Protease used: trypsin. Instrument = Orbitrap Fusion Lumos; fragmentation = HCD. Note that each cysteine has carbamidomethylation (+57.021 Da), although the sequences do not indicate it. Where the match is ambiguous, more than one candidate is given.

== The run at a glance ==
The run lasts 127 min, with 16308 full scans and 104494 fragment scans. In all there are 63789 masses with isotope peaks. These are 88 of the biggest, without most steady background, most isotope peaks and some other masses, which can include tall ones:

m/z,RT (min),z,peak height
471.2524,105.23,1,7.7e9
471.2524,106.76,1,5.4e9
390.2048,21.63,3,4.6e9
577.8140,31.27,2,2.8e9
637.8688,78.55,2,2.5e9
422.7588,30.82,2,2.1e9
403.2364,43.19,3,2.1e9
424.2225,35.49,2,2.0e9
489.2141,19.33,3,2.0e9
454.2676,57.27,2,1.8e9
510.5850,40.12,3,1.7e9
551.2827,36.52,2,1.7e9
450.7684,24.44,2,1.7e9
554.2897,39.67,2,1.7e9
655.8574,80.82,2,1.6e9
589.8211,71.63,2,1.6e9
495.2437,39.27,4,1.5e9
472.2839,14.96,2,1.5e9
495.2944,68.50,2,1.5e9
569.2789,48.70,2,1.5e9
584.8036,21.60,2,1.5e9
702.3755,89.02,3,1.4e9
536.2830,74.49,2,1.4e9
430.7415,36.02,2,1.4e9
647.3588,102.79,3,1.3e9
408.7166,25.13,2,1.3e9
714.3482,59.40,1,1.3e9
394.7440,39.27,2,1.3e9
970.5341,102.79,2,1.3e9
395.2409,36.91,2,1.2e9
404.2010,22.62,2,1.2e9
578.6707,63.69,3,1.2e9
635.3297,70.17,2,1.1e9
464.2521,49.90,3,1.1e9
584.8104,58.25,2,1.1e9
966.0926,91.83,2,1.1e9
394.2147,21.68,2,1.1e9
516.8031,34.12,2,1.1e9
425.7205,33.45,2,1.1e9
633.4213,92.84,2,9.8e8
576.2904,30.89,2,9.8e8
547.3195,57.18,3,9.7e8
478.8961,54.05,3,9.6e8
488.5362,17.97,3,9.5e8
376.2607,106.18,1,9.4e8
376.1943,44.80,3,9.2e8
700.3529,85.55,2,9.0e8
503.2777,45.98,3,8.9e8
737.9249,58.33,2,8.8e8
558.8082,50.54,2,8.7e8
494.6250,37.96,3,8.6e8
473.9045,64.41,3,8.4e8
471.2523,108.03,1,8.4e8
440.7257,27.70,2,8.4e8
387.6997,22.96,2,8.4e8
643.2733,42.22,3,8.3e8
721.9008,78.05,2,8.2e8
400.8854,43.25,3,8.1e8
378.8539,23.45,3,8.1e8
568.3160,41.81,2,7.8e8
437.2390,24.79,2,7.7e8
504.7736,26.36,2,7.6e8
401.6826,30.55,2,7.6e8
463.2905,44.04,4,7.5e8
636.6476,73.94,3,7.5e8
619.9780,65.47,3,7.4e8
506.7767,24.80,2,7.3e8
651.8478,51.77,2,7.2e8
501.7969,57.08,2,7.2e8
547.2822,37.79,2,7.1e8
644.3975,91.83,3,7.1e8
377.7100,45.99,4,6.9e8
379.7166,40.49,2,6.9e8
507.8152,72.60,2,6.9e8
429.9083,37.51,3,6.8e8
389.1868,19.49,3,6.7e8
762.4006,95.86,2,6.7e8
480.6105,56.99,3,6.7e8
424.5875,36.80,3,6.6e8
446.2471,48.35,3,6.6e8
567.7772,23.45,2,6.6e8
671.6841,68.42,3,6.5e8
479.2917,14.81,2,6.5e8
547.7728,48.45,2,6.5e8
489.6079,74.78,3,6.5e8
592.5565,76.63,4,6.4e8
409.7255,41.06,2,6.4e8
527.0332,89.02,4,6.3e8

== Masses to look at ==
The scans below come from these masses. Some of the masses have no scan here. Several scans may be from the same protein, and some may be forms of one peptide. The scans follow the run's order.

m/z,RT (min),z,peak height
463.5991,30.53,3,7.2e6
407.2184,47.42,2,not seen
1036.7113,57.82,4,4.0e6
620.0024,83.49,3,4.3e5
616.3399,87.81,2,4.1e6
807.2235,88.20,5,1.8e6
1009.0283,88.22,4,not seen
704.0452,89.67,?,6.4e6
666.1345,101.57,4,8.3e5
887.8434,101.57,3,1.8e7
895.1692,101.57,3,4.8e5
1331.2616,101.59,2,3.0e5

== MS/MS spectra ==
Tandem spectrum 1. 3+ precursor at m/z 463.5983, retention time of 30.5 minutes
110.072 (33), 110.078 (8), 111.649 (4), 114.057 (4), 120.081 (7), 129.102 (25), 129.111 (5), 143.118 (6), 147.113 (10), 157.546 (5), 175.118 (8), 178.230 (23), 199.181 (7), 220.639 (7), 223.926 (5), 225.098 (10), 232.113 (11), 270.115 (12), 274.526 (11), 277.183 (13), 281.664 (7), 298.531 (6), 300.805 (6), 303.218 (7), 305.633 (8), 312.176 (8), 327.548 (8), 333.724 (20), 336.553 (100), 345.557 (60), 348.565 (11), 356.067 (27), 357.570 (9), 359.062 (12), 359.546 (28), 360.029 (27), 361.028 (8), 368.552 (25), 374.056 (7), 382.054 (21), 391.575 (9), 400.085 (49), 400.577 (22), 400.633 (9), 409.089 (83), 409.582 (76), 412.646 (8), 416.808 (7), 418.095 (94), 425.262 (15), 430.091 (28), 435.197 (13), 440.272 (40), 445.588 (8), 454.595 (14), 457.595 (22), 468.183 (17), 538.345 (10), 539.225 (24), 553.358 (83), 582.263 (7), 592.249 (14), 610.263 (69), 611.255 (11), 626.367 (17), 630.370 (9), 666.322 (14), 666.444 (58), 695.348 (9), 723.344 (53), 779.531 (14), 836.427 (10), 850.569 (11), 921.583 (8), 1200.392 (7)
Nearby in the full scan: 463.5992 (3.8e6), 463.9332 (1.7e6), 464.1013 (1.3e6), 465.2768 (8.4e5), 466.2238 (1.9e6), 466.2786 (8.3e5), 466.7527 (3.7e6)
Explained peaks: 147.113 y1 +K | 303.218 y2 +R | 440.272 y3 +H | 220.639 y3^2 | 553.358 y4 +L | 277.183 y4^2 | 666.444 y5 +I | 333.724 y5^2 | 779.531 y6 +L | 850.569 y7 +A | 921.583 y8 +A | 626.367 y11^2 +SNE | 225.098 b2 +HS | 468.183 b4 +NE | 539.225 b5 +A | 270.115 b5^2 | 610.263 b6 +A | 305.633 b6^2 | 723.344 b7 +L | 836.427 b8 +I | 129.102 y1-18 | 592.249 b6-18 | 582.263 a6 | 695.348 a7 | 457.595 precursor-18^3 | 110.072 imm(H)
Top hit: HSNEAALILHRK
Reliability: 99%

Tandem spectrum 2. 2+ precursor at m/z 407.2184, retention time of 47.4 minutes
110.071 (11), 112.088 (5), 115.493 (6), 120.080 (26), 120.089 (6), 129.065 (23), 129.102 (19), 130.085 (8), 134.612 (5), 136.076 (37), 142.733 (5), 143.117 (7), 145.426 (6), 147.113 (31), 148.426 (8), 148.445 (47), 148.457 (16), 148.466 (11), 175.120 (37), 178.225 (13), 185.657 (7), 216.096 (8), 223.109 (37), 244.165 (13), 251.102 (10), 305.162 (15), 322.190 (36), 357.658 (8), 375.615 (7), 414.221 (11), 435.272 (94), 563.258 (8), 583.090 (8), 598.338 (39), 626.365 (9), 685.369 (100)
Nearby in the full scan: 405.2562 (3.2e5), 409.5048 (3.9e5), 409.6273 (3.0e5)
Explained peaks: 175.120 y1 +R | 322.190 y2 +F | 435.272 y3 +I | 598.338 y4 +Y | 685.369 y5 +S | 129.065 b2 +GA | 216.096 b3 +S | 305.162 y2-17 | 223.109 int SY-28 | 251.102 int SY | 112.088 imm(R-17) | 120.080 imm(F) | 136.076 imm(Y)
Top hit: GASYIFR
Reliability: 98%

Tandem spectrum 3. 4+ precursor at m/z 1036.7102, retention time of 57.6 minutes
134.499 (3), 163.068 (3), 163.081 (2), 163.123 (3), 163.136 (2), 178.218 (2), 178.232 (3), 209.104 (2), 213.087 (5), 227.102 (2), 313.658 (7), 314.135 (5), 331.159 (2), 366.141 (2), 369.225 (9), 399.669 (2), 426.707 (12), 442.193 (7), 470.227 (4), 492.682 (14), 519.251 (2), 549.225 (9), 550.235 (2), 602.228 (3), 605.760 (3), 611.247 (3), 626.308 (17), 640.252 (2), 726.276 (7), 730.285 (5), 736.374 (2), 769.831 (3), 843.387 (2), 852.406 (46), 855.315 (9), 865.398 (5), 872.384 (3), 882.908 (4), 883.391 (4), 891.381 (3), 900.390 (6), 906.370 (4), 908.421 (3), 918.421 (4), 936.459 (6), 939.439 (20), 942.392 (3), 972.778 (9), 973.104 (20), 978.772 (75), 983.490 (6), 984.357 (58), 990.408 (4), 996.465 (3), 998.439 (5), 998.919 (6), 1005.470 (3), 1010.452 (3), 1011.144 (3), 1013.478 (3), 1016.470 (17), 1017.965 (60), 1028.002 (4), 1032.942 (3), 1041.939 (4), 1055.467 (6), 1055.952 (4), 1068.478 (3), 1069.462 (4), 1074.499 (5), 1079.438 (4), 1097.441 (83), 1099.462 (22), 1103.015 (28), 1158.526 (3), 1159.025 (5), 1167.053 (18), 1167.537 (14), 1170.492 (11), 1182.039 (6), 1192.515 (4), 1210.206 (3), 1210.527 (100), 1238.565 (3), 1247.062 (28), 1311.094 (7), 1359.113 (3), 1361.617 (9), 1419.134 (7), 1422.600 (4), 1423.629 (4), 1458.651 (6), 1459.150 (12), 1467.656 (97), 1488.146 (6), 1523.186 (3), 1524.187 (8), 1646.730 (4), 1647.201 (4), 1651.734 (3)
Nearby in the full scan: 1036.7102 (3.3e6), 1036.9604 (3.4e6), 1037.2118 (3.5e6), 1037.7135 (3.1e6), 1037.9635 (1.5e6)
Explained peaks: 369.225 y3 +PPR | 626.308 y5 +PC | 313.658 y5^2 | 852.406 y7 +PE | 426.707 y7^2 | 939.439 y8 +S | 470.227 y8^2 | 1099.462 y9 +C | 550.235 y9^2 | 1170.492 y10 +A | 891.381 y15^2 | 1017.965 y17^2 +PR | 1074.499 y18^2 +L | 1103.015 y19^2 +G | 1167.053 y20^2 +Q | 1247.062 y21^2 +C | 1311.094 y22^2 +Q | 1361.617 y23^2 +T | 1419.134 y24^2 +D | 1467.656 y25^2 +P | 978.772 y25^3 | 1524.187 y26^2 +L | 1016.470 y26^3 | 209.104 b2 +AH | 611.247 b6 | 726.276 b7 +D | 855.315 b8 +E | 984.357 b9 +E | 492.682 b9^2 | 1097.441 b10 +I | 549.225 b10^2 | 1210.527 b11 +L | 605.760 b11^2 | 1422.600 b13 +PD | 1651.734 b15 +TQ | 906.370 b16^2 +C | 998.919 b18^2 +QG | 1055.467 b19^2 +L | 1182.039 b21^2 +PR | 1359.113 b24^2 +PEQ | 1523.186 b27^2 +QEA | 1646.730 b29^2 +CS | 769.831 y13-17^2 | 1158.526 y20-17^2 | 1238.565 y21-17^2 | 1458.651 y25-18^2 | 1459.150 y25-17^2 | 1079.438 b10-18 | 1192.515 b11-18 | 990.408 b18-17^2 | 213.087 int PD | 227.102 int PE | 314.135 int PDT | 442.193 int PDTQ | 602.228 int PDTQC | 730.285 int PDTQCQ | 736.374 int PRPEQQ | 1159.025 y20-17^2 iso1
Top hit: AHGEDTDEEILPDTQCQGLPRPEQQEACSPEPCPPR
Reliability: 99%

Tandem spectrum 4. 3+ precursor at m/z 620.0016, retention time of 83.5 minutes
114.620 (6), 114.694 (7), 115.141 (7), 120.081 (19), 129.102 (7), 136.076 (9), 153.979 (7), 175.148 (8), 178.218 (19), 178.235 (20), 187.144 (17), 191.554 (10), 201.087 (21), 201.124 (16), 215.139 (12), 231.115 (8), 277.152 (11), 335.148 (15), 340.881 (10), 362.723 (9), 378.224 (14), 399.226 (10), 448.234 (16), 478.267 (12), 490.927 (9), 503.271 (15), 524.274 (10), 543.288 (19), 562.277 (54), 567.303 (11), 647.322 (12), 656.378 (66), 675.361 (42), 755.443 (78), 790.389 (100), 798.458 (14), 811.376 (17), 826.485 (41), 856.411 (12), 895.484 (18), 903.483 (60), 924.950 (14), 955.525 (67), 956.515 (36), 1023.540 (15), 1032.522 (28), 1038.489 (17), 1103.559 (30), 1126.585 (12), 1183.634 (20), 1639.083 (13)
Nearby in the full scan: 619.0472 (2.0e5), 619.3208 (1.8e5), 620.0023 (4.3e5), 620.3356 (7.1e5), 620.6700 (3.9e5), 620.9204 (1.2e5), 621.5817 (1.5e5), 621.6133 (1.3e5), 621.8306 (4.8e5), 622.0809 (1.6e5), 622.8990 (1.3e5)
Explained peaks: 335.148 y2 +CR | 448.234 y3 +L | 562.277 y4 +N | 675.361 y5 +L | 790.389 y6 +D | 903.483 y7 +L | 1032.522 y8 +E | 1103.559 y9 +A | 543.288 b5 | 656.378 b6 +L | 755.443 b7 +V | 378.224 b7^2 | 826.485 b8 +A | 955.525 b9 +E | 478.267 b9^2 | 1183.634 b11 +LD | 201.087 int AE | 399.226 int DGLL
Top hit: TRDGLLVAELDLNLCR
Reliability: 99%

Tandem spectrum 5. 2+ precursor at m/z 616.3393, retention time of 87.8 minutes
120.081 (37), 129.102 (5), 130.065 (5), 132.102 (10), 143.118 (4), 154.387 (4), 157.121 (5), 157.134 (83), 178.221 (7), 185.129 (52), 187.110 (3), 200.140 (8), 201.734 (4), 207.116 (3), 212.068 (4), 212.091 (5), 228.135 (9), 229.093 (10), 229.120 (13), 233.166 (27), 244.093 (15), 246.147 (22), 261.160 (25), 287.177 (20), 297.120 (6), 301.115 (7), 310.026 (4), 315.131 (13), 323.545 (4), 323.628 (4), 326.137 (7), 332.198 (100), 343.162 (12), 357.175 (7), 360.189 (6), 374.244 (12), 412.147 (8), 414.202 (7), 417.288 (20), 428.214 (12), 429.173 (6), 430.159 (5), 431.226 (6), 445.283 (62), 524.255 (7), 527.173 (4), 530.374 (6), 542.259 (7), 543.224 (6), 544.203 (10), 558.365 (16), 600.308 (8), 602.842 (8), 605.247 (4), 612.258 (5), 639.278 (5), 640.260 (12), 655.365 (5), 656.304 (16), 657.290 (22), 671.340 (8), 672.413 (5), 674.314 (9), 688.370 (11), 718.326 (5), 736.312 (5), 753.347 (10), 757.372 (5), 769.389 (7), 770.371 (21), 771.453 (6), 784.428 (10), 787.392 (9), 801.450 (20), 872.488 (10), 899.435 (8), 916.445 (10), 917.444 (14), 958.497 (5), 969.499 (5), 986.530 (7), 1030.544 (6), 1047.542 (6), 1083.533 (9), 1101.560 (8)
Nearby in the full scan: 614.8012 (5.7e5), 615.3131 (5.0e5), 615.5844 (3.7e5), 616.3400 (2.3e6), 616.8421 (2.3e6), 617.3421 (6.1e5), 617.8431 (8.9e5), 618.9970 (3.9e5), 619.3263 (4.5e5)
Explained peaks: 132.102 y1 +L | 246.147 y2 +N | 360.189 y3 +N | 431.226 y4 +A | 674.314 y6 +NE | 787.392 y7 +L | 1047.542 y9 +FI | 185.129 b2 +AI | 332.198 b3 +F | 445.283 b4 +I | 558.365 b5 +L | 672.413 b6 +N | 801.450 b7 +E | 872.488 b8 +A | 986.530 b9 +N | 228.135 y2-18 | 229.120 y2-17 | 343.162 y3-17 | 414.202 y4-17 | 542.259 y5-18 | 656.304 y6-18 | 657.290 y6-17 | 769.389 y7-18 | 770.371 y7-17 | 784.428 b7-17 | 969.499 b9-17 | 1083.533 b10-17 | 157.134 a2 | 417.288 a4 | 530.374 a5 | 229.093 int NN | 233.166 int IF-28 | 244.093 int NE | 261.160 int IF | 297.120 int NEA-18 | 315.131 int NEA | 357.175 int LNE | 374.244 int IFI | 428.214 int LNEA | 429.173 int NEAN | 120.081 imm(F)
Top hit: AIFILNEANNL
Reliability: 99%

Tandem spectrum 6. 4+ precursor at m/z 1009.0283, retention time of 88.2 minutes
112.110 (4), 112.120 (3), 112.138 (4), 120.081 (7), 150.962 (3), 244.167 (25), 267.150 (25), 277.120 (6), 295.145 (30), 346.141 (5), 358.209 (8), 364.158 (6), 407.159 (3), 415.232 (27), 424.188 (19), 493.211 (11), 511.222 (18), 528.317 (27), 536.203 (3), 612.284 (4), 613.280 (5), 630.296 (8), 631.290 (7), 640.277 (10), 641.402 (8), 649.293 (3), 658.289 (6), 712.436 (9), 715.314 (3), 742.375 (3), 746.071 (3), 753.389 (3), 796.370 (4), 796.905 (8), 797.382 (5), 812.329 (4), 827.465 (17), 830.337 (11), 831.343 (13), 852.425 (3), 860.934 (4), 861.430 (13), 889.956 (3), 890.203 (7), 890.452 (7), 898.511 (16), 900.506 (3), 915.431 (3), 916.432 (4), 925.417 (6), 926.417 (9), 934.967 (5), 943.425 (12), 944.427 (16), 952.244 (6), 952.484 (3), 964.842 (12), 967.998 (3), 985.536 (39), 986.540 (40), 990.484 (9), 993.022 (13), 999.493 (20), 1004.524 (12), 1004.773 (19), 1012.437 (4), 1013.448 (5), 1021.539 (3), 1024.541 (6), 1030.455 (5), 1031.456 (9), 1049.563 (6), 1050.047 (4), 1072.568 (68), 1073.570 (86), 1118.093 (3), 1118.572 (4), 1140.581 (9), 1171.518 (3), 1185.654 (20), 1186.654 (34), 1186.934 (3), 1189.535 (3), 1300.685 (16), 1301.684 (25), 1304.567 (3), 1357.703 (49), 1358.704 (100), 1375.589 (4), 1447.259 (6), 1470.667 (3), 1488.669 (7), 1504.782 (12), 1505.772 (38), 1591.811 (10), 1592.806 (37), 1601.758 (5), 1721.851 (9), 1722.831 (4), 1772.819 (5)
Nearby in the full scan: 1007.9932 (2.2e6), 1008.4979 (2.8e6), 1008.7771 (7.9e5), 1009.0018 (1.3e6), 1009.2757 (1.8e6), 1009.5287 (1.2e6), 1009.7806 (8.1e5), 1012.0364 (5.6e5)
Explained peaks: no assignments
Top hit: unknown

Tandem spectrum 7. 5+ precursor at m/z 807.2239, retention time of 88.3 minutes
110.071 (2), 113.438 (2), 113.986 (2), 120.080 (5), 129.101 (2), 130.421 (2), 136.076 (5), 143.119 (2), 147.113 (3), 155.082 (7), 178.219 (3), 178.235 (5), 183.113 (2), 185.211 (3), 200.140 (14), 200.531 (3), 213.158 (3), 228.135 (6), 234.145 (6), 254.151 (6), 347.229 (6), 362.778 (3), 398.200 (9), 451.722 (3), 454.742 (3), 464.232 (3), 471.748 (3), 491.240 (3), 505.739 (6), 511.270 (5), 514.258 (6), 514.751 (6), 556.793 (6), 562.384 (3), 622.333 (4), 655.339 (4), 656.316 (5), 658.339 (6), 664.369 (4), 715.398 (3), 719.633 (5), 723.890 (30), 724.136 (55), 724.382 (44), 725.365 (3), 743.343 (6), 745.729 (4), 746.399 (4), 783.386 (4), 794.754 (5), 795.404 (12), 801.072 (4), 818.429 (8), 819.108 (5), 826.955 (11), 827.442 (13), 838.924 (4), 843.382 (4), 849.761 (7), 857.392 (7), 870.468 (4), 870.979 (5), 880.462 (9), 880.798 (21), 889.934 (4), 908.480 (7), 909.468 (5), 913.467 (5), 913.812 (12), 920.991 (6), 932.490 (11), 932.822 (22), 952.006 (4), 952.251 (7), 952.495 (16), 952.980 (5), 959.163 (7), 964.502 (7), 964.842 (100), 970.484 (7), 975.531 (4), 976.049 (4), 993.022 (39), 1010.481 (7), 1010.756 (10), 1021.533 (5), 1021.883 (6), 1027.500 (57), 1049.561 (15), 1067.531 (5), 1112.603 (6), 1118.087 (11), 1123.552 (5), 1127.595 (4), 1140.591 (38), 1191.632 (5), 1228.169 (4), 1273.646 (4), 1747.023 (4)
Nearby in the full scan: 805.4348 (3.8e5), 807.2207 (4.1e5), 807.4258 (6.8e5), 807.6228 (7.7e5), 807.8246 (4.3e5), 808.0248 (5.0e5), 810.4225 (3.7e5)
Explained peaks: 147.113 y1 +K | 234.145 y2 +S | 347.229 y3 +L | 664.369 y13^2 | 826.955 y16^2 +PLD | 870.468 y17^2 +S | 920.991 y18^2 +T | 964.502 y19^2 +S | 993.022 y20^2 +G | 1049.561 y21^2 +I | 1118.087 y22^2 +H | 745.729 y22^3 | 1191.632 y23^2 +F | 794.754 y23^3 | 818.429 y24^3 +A | 880.462 y25^3 +W | 913.467 y26^3 +V | 932.490 y27^3 +G | 964.842 y28^3 +P | 1021.533 y30^3 +GI | 228.135 b2 +NL | 656.316 b5 +YQH | 743.343 b6 +S | 857.392 b7 +N | 970.484 b8 +L | 1027.500 b9 +G | 514.258 b9^2 | 1140.591 b10 +I | 129.101 y1-18 | 1010.481 b9-17 | 505.739 b9-17^2 | 1123.552 b10-17 | 200.140 a2 | 155.082 int PG | 254.151 int PGV | 511.270 int PGVWA | 658.339 int PGVWAF | 110.071 imm(H) | 120.080 imm(F) | 136.076 imm(Y) | 880.798 y25^3 iso1 | 932.822 y27^3 iso1
Top hit: NLYQHSNLGIPGVWAFHIGSTSPLDNVRPATIGGDLSK
Reliability: 99%

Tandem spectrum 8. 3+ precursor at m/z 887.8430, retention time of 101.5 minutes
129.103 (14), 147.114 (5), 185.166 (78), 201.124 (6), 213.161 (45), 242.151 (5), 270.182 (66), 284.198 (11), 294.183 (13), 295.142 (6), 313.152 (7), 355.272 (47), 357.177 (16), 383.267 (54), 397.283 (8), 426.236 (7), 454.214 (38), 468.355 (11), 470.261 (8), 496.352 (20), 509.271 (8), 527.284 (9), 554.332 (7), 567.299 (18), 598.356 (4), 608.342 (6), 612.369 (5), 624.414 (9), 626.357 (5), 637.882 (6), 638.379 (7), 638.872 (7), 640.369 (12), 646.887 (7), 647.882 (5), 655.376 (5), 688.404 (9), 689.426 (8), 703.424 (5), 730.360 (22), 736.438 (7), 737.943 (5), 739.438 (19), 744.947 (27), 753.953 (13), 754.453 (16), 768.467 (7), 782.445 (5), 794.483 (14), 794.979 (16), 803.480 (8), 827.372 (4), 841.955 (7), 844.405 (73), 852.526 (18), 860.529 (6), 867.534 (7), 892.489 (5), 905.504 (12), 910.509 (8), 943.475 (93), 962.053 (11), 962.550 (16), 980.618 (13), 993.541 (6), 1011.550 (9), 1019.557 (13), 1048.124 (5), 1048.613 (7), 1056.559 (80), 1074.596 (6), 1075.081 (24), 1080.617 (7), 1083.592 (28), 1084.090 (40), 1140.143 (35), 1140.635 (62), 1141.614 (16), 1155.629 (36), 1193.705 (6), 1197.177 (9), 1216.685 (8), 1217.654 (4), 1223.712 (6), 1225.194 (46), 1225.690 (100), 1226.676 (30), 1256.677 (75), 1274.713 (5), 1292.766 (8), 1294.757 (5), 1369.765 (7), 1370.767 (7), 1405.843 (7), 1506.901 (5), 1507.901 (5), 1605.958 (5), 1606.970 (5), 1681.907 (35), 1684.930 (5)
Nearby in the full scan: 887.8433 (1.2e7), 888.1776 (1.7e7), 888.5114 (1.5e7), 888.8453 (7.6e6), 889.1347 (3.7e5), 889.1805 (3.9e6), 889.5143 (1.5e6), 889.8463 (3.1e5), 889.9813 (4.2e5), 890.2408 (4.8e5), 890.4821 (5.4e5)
Explained peaks: 147.114 y1 +K | 294.183 y2 +F | 454.214 y3 +C | 567.299 y4 +L | 730.360 y5 +Y | 844.405 y6 +N | 943.475 y7 +V | 1056.559 y8 +L | 1155.629 y9 +V | 1256.677 y10 +T | 1369.765 y11 +I | 1681.907 y14 +PNT | 905.504 y15^2 +K | 962.053 y16^2 +L | 1019.557 y17^2 +D | 1083.592 y18^2 +Q | 1140.143 y19^2 +I | 1225.194 y21^2 +GL | 1274.713 y22^2 +V | 213.161 b2 +IV | 270.182 b3 +G | 383.267 b4 +L | 496.352 b5 +I | 624.414 b6 +Q | 739.438 b7 +D | 852.526 b8 +L | 980.618 b9 +K | 1292.766 b12 +PNT | 646.887 b12^2 | 1405.843 b13 +I | 703.424 b13^2 | 1506.901 b14 +T | 753.953 b14^2 | 1605.958 b15 +V | 803.480 b15^2 | 1048.124 b19^2 | 129.103 y1-18 | 827.372 y6-17 | 1075.081 y18-17^2 | 637.882 b12-18^2 | 638.379 b12-17^2 | 744.947 b14-18^2 | 794.483 b15-18^2 | 794.979 b15-17^2 | 185.166 a2 | 355.272 a4 | 468.355 a5 | 201.124 int TV | 242.151 int IQ | 284.198 int GLI | 295.142 int PNT-18 | 313.152 int PNT | 357.177 int IQD | 426.236 int PNTI | 470.261 int LIQD | 527.284 int PNTIT | 626.357 int PNTITV | 754.453 b14^2 iso1 | 962.550 y16^2 iso1 | 1084.090 y18^2 iso1 | 1140.635 y19^2 iso1 | 1225.690 y21^2 iso1 | 1370.767 y11 iso1 | 1507.901 b14 iso1 | 1606.970 b15 iso1
Top hit: IVGLIQDLKPNTITVLVNYLCFK
Reliability: 99%

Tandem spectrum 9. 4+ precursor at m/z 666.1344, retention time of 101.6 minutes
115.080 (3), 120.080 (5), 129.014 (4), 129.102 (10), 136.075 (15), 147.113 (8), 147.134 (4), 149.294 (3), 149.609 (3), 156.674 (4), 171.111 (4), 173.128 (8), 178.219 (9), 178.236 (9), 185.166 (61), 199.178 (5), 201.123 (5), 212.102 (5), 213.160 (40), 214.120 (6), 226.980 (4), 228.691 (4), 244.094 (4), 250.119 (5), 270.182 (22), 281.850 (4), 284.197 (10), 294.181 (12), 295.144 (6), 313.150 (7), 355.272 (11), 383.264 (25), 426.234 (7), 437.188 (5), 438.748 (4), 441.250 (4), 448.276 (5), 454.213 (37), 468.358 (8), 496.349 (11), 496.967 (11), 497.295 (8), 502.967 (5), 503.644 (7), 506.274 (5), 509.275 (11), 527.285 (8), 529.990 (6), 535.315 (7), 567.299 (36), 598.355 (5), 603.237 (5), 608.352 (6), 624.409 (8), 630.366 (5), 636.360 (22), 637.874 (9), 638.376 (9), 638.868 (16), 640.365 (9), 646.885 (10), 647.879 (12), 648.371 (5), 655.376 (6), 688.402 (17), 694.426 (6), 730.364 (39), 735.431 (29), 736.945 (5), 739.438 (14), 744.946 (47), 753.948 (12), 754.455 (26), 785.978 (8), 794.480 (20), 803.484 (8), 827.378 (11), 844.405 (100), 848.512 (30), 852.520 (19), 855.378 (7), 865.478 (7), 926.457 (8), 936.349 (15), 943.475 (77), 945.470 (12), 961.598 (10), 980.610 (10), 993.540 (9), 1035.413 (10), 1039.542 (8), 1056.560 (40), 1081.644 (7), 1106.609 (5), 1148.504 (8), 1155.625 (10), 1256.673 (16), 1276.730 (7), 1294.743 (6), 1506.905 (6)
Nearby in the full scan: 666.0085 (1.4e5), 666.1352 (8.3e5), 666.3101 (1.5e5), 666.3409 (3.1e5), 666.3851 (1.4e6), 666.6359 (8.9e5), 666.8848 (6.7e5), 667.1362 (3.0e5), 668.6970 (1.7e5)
The same neutral mass as scan 8, at another charge and at about the same time. The peaks in common include scan 8's y3, y4, y5, y6, y7, y8, y9 and y10.
Explained peaks: 147.113 y1 +K | 294.181 y2 +F | 454.213 y3 +C | 567.299 y4 +L | 730.364 y5 +Y | 844.405 y6 +N | 943.475 y7 +V | 1056.560 y8 +L | 1155.625 y9 +V | 1256.673 y10 +T | 213.160 b2 +IV | 270.182 b3 +G | 383.264 b4 +L | 496.349 b5 +I | 624.409 b6 +Q | 739.438 b7 +D | 852.520 b8 +L | 980.610 b9 +K | 646.885 b12^2 +PNT | 1506.905 b14 +IT | 753.948 b14^2 | 803.484 b15^2 +V | 129.102 y1-18 | 437.188 y3-17 | 827.378 y6-17 | 926.457 y7-17 | 1039.542 y8-17 | 637.874 b12-18^2 | 638.376 b12-17^2 | 694.426 b13-18^2 | 744.946 b14-18^2 | 794.480 b15-18^2 | 185.166 a2 | 355.272 a4 | 468.358 a5 | 171.111 int GL | 173.128 int TV-28 | 201.123 int TV | 212.102 int PN | 214.120 int VN | 244.094 int QD | 284.197 int GLI | 313.150 int PNT | 426.234 int PNTI | 527.285 int PNTIT | 120.080 imm(F) | 136.075 imm(Y)
Top hit: IVGLIQDLKPNTITVLVNYLCFK
Reliability: 99%
Probable co-eluting peptide: EMSCIAEDVIIVTSSLTK, 3+, precursor 666.01. Ions: 448.276 y4 | 636.360 y6 | 735.431 y7 | 848.512 y8 | 936.349 b8 | 961.598 y9 | 1035.413 b9 | 1148.504 b10

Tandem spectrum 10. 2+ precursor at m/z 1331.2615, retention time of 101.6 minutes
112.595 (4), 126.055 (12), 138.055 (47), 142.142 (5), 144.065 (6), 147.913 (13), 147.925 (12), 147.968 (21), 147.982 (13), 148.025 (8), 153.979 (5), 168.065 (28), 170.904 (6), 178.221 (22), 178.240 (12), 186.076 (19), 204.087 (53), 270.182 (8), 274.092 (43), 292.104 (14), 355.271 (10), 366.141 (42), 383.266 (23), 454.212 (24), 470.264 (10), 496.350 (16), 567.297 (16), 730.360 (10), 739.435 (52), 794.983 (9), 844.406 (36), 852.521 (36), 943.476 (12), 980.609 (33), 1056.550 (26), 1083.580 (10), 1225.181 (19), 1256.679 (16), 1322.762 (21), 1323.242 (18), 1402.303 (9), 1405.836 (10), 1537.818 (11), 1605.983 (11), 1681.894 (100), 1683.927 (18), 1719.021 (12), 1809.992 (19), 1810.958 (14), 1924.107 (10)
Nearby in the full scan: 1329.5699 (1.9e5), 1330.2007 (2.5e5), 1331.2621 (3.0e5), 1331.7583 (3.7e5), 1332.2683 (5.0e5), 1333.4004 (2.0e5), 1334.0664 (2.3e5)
The same neutral mass as scan 9, in a different charge state and at about the same time. The peaks in common include that scan's b9, y3, y4, y5, y6, y7, y8 and y10.
Explained peaks: 454.212 y3 +CFK | 567.297 y4 +L | 730.360 y5 +Y | 844.406 y6 +N | 943.476 y7 +V | 1056.550 y8 +L | 1256.679 y10 +TV | 1681.894 y14 | 1809.992 y15 +K | 1083.580 y18^2 +QDL | 1225.181 y21^2 +GLI | 270.182 b3 +IVG | 383.266 b4 +L | 496.350 b5 +I | 739.435 b7 +QD | 852.521 b8 +L | 980.609 b9 +K | 1405.836 b13 | 1605.983 b15 +TV | 1719.021 b16 +L | 794.983 b15-17^2 | 355.271 a4 | 1322.762 precursor-17^2 | 470.264 int LIQD
Top hit: IVGLIQDLKPNTITVLVNYLCFK
Reliability: 99%

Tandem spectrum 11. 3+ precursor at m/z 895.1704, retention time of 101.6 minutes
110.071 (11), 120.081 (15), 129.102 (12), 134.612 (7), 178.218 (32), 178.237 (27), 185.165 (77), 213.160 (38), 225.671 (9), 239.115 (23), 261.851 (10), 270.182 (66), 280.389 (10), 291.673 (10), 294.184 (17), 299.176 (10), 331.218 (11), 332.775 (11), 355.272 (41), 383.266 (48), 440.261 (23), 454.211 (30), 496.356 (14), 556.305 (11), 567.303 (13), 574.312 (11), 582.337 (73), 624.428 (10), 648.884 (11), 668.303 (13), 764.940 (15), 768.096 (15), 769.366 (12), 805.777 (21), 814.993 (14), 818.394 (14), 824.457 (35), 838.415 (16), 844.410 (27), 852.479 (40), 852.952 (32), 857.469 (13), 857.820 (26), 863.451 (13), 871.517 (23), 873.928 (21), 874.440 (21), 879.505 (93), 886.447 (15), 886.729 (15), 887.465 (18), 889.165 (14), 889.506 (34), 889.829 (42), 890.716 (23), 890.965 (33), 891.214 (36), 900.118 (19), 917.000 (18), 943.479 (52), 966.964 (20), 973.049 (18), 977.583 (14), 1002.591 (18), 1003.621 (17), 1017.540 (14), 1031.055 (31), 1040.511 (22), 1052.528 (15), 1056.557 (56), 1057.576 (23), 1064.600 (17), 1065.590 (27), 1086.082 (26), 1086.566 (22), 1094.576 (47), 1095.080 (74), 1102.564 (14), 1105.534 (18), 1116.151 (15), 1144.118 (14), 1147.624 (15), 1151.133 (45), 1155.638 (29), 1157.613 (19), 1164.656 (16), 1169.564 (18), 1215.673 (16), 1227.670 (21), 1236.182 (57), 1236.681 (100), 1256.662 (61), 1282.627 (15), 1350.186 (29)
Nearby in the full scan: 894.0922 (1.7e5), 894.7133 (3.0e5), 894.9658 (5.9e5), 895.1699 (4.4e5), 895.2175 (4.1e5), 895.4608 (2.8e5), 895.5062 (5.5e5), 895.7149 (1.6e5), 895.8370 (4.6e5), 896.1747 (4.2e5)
Compared with scan 9, the neutral mass is about 21.98 Da heavier. Recurring here: scan 9's y2, y3, y4, y6, y7, y8, y9 and y10. Moved by the same mass, divided by the ion's charge: scan 9's b9 to 1002.591, b14^2 to 764.940.
Explained peaks: 294.184 y2 +FK | 454.211 y3 +C | 567.303 y4 +L | 844.410 y6 +NY | 943.479 y7 +V | 1056.557 y8 +L | 1155.638 y9 +V | 1256.662 y10 +T | 1094.576 y18^2 | 1151.133 y19^2 +I | 1236.182 y21^2 +GL | 824.457 y21^3 | 213.160 b2 +IV | 270.182 b3 +G | 383.266 b4 +L | 496.356 b5 +I | 1002.591 b9 | 764.940 b14^2 | 977.583 b18^2 | 129.102 y1-18 | 1086.082 y18-17^2 | 1227.670 y21-17^2 | 857.469 b8-17 | 648.884 b12-18^2 | 185.165 a2 | 355.272 a4 | 889.165 precursor-18^3 | 889.506 precursor-17^3 | 120.081 imm(F) | 1095.080 y18^2 iso1 | 1236.681 y21^2 iso1
Top hit: IVGLIQDLKPNTITVLVNYLCFK with a sodium ion in place of a proton (+21.982 Da) (unlocalised)
Reliability: 90%

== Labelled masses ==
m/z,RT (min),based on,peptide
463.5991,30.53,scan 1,HSNEAALILHRK
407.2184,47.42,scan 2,GASYIFR
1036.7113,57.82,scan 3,AHGEDTDEEILPDTQCQGLPRPEQQEACSPEPCPPR
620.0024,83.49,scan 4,TRDGLLVAELDLNLCR
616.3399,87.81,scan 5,AIFILNEANNL
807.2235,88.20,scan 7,NLYQHSNLGIPGVWAFHIGSTSPLDNVRPATIGGDLSK
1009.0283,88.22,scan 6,unassigned
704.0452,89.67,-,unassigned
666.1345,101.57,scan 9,IVGLIQDLKPNTITVLVNYLCFK
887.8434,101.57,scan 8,IVGLIQDLKPNTITVLVNYLCFK
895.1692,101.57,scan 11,"IVGLIQDLKPNTITVLVNYLCFK, carrying a sodium ion in place of a proton (+21.982 Da) at an undetermined site"
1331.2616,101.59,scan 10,IVGLIQDLKPNTITVLVNYLCFK